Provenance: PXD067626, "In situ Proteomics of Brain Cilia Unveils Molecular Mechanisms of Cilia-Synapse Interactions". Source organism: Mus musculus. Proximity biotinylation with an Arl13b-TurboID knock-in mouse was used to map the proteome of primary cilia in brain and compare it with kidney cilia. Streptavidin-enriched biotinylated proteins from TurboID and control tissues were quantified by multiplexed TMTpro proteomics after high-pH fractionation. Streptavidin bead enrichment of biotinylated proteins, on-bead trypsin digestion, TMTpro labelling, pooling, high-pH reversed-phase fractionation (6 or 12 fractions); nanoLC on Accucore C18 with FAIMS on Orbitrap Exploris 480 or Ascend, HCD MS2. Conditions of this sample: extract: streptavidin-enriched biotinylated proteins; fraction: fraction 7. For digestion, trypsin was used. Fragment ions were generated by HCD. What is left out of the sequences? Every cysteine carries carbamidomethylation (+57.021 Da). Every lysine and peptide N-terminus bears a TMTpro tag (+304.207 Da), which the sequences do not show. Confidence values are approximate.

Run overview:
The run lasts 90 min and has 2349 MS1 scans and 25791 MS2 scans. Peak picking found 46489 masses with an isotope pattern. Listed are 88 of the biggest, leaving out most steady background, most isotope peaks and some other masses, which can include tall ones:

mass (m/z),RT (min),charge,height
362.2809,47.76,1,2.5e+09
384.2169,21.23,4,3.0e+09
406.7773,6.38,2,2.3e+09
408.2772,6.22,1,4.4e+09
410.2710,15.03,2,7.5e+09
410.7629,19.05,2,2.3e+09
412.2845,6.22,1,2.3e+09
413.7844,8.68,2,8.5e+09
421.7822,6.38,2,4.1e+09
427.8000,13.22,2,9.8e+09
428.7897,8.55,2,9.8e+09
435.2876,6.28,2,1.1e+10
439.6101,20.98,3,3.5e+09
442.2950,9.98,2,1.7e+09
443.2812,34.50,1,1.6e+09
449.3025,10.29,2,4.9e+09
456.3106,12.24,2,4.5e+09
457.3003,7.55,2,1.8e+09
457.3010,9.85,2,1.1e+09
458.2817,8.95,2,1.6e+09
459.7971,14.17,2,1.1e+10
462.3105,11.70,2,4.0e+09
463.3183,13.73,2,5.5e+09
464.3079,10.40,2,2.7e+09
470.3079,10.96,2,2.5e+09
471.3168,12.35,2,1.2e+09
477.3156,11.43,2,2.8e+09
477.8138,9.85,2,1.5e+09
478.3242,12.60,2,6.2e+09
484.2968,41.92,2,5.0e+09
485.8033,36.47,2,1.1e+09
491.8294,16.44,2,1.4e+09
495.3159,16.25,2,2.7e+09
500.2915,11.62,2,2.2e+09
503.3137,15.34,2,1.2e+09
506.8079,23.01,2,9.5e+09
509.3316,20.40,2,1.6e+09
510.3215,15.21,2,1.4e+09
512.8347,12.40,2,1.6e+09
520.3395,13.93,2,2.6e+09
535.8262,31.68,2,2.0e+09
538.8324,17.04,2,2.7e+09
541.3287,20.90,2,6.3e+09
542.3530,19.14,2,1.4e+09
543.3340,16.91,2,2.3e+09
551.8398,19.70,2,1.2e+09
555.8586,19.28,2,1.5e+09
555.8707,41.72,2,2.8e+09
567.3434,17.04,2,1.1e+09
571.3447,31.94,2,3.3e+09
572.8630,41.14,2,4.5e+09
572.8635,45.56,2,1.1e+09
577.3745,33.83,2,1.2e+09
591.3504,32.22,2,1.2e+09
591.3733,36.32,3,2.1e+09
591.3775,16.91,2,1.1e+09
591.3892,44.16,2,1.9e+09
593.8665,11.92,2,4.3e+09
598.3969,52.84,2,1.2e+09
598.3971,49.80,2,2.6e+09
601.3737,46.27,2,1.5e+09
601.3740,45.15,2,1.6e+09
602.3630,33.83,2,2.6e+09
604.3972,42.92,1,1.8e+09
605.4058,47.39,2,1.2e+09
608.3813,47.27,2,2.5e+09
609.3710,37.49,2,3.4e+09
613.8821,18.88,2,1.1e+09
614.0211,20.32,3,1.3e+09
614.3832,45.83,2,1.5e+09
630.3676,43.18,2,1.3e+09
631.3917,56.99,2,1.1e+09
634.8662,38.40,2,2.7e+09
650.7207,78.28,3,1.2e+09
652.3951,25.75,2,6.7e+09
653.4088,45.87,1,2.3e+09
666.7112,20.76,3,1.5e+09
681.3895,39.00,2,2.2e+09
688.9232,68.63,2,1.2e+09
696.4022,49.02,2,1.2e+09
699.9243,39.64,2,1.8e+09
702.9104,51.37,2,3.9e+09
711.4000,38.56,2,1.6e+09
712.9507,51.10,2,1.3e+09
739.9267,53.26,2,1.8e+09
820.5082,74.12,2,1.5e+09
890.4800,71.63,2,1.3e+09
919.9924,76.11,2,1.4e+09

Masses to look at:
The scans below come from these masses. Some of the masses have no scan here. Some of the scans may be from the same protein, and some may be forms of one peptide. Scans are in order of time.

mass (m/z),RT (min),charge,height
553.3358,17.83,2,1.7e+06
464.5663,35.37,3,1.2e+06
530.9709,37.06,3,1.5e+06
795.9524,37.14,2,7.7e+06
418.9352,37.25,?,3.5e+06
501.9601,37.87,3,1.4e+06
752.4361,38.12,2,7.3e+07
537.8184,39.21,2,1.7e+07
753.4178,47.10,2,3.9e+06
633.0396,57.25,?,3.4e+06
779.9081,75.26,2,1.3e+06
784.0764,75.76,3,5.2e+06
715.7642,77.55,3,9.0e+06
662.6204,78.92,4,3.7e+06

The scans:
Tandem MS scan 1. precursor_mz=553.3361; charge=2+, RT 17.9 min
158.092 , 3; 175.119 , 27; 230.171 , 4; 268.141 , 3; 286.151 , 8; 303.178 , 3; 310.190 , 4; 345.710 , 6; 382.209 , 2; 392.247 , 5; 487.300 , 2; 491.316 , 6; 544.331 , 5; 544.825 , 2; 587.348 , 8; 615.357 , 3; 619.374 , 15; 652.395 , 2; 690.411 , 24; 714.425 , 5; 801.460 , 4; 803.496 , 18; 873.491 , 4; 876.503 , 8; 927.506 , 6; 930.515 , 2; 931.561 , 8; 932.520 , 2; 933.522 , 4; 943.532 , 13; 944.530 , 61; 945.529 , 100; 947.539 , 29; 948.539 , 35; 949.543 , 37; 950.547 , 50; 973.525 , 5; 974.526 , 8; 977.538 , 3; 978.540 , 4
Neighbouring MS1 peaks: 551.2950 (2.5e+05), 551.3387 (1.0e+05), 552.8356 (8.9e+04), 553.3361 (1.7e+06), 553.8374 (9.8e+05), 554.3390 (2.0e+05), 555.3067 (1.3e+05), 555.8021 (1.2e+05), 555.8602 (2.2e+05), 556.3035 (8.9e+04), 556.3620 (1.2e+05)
ID: SVQALQR (confidence 99%)
From: Spectrin alpha chain, non-erythrocytic 1 (Sptan1, P16546) (or a close relative)
Ions assigned: y1 (175.119), y2 (303.178), y4 (487.300), y5 (615.357), y6 (714.425), b1 (392.247), b2 (491.316), b3 (619.374), b4 (690.411), b5 (803.496), b6 (931.561), y1-NH3 (158.092), y2-NH3 (286.151), parent-H2O++ (544.331), parent-NH3++ (544.825)

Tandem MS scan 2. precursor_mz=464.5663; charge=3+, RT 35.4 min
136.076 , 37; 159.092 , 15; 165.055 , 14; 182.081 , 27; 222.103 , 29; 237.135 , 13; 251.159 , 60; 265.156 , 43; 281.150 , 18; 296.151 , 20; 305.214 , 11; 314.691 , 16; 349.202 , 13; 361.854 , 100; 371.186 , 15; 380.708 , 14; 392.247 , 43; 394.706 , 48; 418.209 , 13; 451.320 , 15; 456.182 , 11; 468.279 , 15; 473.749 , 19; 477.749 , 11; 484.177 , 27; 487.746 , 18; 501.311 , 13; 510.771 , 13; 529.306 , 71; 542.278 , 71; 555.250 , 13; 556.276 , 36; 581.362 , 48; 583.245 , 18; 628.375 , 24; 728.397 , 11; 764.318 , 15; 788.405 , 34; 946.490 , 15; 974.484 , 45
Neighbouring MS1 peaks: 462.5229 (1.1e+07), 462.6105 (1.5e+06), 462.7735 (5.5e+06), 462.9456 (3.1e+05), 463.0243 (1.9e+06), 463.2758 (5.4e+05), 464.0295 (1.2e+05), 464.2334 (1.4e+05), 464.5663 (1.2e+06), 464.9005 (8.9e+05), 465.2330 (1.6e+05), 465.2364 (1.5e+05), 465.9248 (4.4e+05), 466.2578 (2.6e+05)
ID: SHVCWHVY (confidence 99%)
From: N-alpha-acetyltransferase 15, NatA auxiliary subunit (Naa15, Q80UM3) (or a close relative)
Ions assigned: y1 (182.081), y2 (281.150), y3 (418.209), y5 (764.318), b1 (392.247), b2 (529.306), b2++ (265.156), b3 (628.375), b3++ (314.691), b4 (788.405), b4++ (394.706), b5 (974.484), b5++ (487.746), b6++ (556.276), a2 (501.311), a5 (946.490), int HV (237.135), int CWH (484.177), int HVCW (583.245), imm(Y) (136.076), imm(W) (159.092), tag ion (305.214)

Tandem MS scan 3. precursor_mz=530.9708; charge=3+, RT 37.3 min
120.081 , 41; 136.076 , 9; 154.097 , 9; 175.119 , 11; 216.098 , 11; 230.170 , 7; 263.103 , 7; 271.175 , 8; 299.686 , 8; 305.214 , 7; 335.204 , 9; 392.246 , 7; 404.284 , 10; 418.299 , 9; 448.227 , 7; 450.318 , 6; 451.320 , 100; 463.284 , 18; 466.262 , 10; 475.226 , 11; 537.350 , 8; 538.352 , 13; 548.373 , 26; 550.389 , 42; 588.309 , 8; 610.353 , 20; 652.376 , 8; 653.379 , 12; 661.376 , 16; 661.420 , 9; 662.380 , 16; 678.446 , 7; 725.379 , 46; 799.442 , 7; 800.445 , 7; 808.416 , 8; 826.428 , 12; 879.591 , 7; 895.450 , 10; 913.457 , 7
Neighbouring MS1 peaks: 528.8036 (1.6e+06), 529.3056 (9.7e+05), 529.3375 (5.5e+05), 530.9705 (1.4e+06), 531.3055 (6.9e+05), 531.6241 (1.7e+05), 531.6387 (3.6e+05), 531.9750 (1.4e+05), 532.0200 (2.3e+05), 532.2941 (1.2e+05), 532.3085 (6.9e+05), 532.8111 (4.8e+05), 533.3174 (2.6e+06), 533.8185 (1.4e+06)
ID: SAFDTSQVK (confidence 99%)
From: Spectrin alpha chain, non-erythrocytic 1 (Sptan1, P16546)
Ions assigned: y1 (451.320), y2 (550.389), y3 (678.446), b1 (392.246), b2 (463.284), b3 (610.353), b4 (725.379), b5 (826.428), b6 (913.457), y3-NH3 (661.420), b5-H2O (808.416), b6-H2O (895.450), int SQ (216.098), int FD (263.103), imm(F) (120.081), tag ion (305.214)

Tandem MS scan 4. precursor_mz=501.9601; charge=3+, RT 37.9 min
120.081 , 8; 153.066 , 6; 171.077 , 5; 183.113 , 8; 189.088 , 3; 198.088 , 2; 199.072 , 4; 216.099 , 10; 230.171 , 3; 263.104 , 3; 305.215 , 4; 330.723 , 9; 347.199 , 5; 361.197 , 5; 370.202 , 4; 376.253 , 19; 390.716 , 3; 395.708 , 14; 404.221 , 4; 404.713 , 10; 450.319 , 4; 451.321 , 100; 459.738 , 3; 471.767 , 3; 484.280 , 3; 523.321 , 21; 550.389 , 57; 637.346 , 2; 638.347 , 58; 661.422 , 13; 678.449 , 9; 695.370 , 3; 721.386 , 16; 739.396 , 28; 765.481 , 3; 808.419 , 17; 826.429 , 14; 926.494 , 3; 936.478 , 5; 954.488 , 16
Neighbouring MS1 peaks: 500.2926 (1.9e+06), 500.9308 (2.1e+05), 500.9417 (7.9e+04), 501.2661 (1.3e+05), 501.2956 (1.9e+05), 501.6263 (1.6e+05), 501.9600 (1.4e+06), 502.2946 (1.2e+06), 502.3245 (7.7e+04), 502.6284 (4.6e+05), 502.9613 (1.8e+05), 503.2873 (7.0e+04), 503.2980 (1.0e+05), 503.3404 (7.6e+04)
Compared with scan 3, the neutral mass is about 87.03 Da lighter. Recurring here: scan 3's y1, y2 and y3. Shifted by that mass: scan 3's b2 to 376.253 (b1 here), b3 to 523.321 (b2 here), b4 to 638.347 (b3 here), b5 to 739.396 (b4 here), b6 to 826.429 (b5 here).
ID: AFDTSQVK (confidence 99%)
From: Spectrin alpha chain, non-erythrocytic 1 (Sptan1, P16546)
Ions assigned: y1 (451.321), y2 (550.389), y3 (678.449), y4 (765.481), b1 (376.253), b2 (523.321), b3 (638.347), b4 (739.396), b5 (826.429), b6 (954.488), y3-NH3 (661.422), b4-H2O (721.386), b5-H2O (808.419), b6-H2O (936.478), a6 (926.494), int TS-H2O (171.077), int TS (189.088), int SQ-H2O (198.088), int SQ (216.099), int FD (263.104), imm(F) (120.081), tag ion (305.215)

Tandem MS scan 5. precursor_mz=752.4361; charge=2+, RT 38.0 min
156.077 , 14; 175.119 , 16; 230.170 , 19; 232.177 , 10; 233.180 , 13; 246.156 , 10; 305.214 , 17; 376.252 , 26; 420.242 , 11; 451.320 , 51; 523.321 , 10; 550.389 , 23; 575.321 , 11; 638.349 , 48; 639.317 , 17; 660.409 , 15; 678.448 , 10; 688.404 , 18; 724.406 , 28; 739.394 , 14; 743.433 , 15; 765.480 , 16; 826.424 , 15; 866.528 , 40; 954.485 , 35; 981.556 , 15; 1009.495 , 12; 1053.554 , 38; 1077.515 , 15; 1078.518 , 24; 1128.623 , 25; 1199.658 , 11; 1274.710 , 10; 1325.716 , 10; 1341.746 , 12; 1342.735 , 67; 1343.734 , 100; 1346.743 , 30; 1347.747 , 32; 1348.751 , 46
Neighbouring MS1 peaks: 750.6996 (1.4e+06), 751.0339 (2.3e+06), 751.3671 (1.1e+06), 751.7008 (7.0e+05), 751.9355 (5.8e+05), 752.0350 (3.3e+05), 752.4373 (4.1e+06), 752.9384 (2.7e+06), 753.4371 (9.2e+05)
The same neutral mass as scan 4, at another charge and at about the same time. Recurring here: scan 4's b3, b4, b5, b6, y1, y2, y3 and y4.
ID: AFDTSQVK (confidence 99%)
From: Spectrin alpha chain, non-erythrocytic 1 (Sptan1, P16546)
Ions assigned: y1 (451.320), y2 (550.389), y3 (678.448), y4 (765.480), y5 (866.528), y6 (981.556), y7 (1128.623), b1 (376.252), b2 (523.321), b3 (638.349), b4 (739.394), b5 (826.424), b6 (954.485), b7 (1053.554), parent-H2O++ (743.433), tag ion (305.214)

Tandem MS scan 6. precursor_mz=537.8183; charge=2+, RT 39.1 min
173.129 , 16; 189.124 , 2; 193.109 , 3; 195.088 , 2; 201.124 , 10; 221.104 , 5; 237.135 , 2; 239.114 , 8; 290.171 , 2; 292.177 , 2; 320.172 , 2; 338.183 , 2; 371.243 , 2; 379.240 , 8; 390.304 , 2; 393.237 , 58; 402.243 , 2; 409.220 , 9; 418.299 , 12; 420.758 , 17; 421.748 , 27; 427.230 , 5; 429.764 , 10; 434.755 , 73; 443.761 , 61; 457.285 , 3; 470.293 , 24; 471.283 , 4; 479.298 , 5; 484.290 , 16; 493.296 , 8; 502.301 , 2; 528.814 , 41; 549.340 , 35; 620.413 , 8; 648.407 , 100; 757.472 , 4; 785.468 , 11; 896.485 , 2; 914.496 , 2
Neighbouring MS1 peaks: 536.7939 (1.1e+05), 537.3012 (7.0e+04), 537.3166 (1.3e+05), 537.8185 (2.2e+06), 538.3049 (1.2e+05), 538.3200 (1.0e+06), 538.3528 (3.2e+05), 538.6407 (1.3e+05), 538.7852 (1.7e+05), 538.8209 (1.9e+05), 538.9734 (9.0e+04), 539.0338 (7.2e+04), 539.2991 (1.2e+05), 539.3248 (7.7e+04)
ID: LMVHTVA (confidence 99%)
From: Spectrin alpha chain, non-erythrocytic 1 (Sptan1, P16546)
Ions assigned: y2 (189.124), y3 (290.171), y4 (427.230), b1 (418.299), b2 (549.340), b3 (648.407), b4 (785.468), b4++ (393.237), b5++ (443.761), b6++ (493.296), y4-H2O (409.220), y6-H2O++ (320.172), b5-H2O++ (434.755), b6-H2O++ (484.290), a1 (390.304), a3 (620.413), a4 (757.472), parent-H2O++ (528.814), int TV-CO (173.129), int TV (201.124), int HT-H2O (221.104), int VH (237.135), int HT (239.114), int VHT (338.183)

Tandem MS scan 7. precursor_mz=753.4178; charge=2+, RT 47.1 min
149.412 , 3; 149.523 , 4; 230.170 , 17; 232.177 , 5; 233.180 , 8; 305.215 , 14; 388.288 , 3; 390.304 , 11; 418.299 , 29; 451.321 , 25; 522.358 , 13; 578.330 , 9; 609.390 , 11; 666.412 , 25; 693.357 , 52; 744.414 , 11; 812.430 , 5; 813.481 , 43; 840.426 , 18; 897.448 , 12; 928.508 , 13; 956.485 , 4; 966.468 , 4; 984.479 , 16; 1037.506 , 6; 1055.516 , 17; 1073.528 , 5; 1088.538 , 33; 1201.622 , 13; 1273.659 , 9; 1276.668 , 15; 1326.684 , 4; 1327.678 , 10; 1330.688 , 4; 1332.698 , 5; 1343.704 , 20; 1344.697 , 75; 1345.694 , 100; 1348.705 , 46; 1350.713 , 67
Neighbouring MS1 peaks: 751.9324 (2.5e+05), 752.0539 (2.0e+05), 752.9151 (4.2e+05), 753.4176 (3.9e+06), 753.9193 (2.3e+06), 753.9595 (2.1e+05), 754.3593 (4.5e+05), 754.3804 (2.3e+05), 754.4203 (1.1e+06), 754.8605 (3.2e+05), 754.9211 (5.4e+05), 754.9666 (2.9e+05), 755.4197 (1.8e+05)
ID: LCDFGSAK (confidence 99%)
From: Glycogen synthase kinase-3 beta (Gsk3b, Q9WV60) (or a close relative)
Ions assigned: y1 (451.321), y2 (522.358), y3 (609.390), y4 (666.412), y5 (813.481), y6 (928.508), y7 (1088.538), b1 (418.299), b2 (578.330), b3 (693.357), b4 (840.426), b5 (897.448), b6 (984.479), b7 (1055.516), b6-H2O (966.468), b7-H2O (1037.506), a1 (390.304), a4 (812.430), a6 (956.485), parent-H2O++ (744.414), tag ion (305.215)

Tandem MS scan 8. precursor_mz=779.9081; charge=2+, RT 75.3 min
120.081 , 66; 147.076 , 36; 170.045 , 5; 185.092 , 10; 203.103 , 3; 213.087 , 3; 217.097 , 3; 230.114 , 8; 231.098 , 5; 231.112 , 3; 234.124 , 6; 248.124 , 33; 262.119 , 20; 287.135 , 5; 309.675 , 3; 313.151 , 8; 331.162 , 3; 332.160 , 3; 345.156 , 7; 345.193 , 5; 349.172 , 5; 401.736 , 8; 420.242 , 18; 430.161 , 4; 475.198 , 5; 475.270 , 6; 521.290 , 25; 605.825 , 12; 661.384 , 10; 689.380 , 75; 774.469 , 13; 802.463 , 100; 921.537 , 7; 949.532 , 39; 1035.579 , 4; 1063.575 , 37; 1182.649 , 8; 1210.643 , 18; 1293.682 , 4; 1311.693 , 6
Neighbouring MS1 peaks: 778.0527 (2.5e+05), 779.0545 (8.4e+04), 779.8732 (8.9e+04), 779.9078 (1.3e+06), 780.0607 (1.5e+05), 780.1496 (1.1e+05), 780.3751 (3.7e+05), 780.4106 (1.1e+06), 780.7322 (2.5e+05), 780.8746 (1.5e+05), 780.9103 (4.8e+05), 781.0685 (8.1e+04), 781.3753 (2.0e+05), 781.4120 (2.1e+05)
ID: DTPALFNFTTQ (confidence 99%)
From: Glycogen synthase kinase-3 beta (Gsk3b, Q9WV60)
Ions assigned: y1 (147.076), y2 (248.124), y3 (349.172), b1 (420.242), b2 (521.290), b4 (689.380), b5 (802.463), b6 (949.532), b7 (1063.575), b8 (1210.643), b9 (1311.693), y2-H2O (230.114), y2-NH3 (231.098), y3-H2O (331.162), b9-H2O (1293.682), a4 (661.384), a5 (774.469), a6 (921.537), a7 (1035.579), a8 (1182.649), int TT-H2O (185.092), int TT (203.103), int FN-CO (234.124), int FN (262.119), imm(F) (120.081)

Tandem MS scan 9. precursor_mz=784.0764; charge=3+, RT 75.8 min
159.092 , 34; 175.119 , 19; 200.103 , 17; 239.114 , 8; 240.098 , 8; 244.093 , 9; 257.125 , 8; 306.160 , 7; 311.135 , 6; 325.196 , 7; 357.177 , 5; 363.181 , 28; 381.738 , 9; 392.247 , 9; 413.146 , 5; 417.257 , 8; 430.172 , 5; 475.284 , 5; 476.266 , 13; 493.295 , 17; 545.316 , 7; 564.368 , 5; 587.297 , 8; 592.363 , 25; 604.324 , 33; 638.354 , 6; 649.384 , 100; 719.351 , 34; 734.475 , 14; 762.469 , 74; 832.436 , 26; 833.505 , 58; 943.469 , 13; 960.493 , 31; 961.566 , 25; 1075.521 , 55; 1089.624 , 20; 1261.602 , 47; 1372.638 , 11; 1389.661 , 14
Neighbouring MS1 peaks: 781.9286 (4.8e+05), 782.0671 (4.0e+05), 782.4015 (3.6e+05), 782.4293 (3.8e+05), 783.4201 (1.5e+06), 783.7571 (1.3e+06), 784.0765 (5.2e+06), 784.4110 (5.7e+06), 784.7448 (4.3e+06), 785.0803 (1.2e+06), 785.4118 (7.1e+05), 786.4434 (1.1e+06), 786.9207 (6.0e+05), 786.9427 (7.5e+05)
ID: STVGLAQQWDQLDQLGMR (confidence 99%)
From: Spectrin alpha chain, non-erythrocytic 1 (Sptan1, P16546)
Ions assigned: y1 (175.119), y2 (306.160), y3 (363.181), y4 (476.266), y5 (604.324), y6 (719.351), y7 (832.436), y8 (960.493), y9 (1075.521), y10 (1261.602), y11 (1389.661), b1 (392.247), b2 (493.295), b3 (592.363), b4 (649.384), b5 (762.469), b6 (833.505), b7 (961.566), b8 (1089.624), y5-NH3 (587.297), y8-NH3 (943.469), y11-NH3 (1372.638), b2-H2O (475.284), a3 (564.368), a5 (734.475), int AQ (200.103), int DQ (244.093), int QQ (257.125), int DQL (357.177), int QWD (430.172), imm(W) (159.092)

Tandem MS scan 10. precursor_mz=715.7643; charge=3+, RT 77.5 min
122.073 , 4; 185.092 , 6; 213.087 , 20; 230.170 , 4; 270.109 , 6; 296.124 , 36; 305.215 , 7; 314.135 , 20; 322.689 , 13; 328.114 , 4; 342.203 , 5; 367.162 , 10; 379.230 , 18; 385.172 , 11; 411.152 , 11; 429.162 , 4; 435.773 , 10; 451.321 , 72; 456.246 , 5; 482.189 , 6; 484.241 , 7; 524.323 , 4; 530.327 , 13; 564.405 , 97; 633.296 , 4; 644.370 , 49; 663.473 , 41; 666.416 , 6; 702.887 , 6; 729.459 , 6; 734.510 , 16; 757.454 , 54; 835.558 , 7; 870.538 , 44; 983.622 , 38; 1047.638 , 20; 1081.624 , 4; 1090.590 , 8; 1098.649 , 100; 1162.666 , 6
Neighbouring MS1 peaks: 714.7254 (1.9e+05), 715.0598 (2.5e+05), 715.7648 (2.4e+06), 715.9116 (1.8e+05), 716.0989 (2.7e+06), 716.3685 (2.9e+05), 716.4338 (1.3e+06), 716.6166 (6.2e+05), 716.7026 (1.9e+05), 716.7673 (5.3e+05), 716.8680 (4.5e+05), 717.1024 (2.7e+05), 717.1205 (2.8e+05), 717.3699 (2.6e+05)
ID: PQNLLLDPDTAVLK (confidence 99%)
From: Glycogen synthase kinase-3 beta (Gsk3b, Q9WV60)
Ions assigned: y1 (451.321), y2 (564.405), y3 (663.473), y4 (734.510), y5 (835.558), y7 (1047.638), y7++ (524.323), y8 (1162.666), b2 (530.327), b3 (644.370), b4 (757.454), b5 (870.538), b6 (983.622), b7 (1098.649), b7-NH3 (1081.624), a4 (729.459), int DP-CO (185.092), int DP (213.087), int PDT-H2O (296.124), int PDT (314.135), int DPD (328.114), int LLD (342.203), int PDTA (385.172), int DPDT (429.162), int PDTAV (484.241), tag ion (305.215)

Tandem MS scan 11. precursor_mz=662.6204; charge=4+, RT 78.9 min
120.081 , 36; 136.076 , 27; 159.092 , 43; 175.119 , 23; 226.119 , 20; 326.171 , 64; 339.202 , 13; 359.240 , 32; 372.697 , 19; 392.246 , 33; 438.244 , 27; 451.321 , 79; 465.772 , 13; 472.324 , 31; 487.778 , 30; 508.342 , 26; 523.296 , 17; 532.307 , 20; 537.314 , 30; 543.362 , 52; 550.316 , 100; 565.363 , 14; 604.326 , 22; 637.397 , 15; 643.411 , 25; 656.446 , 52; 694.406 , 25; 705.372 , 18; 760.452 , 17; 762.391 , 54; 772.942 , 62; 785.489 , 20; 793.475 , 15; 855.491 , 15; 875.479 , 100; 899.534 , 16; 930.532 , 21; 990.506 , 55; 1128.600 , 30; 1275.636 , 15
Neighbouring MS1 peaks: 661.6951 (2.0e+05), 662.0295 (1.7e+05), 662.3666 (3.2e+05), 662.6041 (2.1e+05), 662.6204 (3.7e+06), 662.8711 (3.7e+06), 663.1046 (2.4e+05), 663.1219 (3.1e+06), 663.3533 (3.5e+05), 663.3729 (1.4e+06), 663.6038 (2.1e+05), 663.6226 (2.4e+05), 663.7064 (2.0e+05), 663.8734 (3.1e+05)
ID: SPDTGLDLPQLLYHVENK (confidence 99%)
From: Inositol polyphosphate 1-phosphatase (Inpp1, P49442)
Ions assigned: y1 (451.321), y2 (565.363), y3 (694.406), y4 (793.475), y5 (930.532), y5++ (465.772), y10++ (772.942), b1 (392.246), b3 (604.326), b4 (705.372), b5 (762.391), b6 (875.479), b7 (990.506), int PQ (226.119), int DLP (326.171), int LPQ (339.202), imm(Y) (136.076)

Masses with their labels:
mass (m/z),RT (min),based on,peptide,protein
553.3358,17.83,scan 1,SVQALQR,Sptan1 (or a close relative)
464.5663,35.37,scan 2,SHVCWHVY,Naa15 (or a close relative)
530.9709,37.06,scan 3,SAFDTSQVK,Sptan1
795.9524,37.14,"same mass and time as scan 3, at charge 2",SAFDTSQVK,Sptan1
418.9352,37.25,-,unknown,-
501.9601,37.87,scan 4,AFDTSQVK,Sptan1
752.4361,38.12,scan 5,AFDTSQVK,Sptan1
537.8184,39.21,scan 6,LMVHTVA,Sptan1
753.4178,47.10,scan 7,LCDFGSAK,Gsk3b (or a close relative)
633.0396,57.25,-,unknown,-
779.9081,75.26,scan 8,DTPALFNFTTQ,Gsk3b
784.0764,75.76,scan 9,STVGLAQQWDQLDQLGMR,Sptan1
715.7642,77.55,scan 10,PQNLLLDPDTAVLK,Gsk3b
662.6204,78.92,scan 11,SPDTGLDLPQLLYHVENK,Inpp1

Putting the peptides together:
- Scans 1, 3, 4, 5, 6 and 9: 5 peptides of Spectrin alpha chain, non-erythrocytic 1 (Sptan1, P16546). These scans cover residues 1197-1203, 1267-1273, 1728-1736 and 2286-2303 of its 2472 residues. 1 of the peptides could also come from a close relative.
- Scans 7, 8 and 10: 3 peptides of Glycogen synthase kinase-3 beta (Gsk3b, Q9WV60). These scans cover residues 184-205 and 355-365 of its 420 residues. 1 of the peptides could also come from a close relative.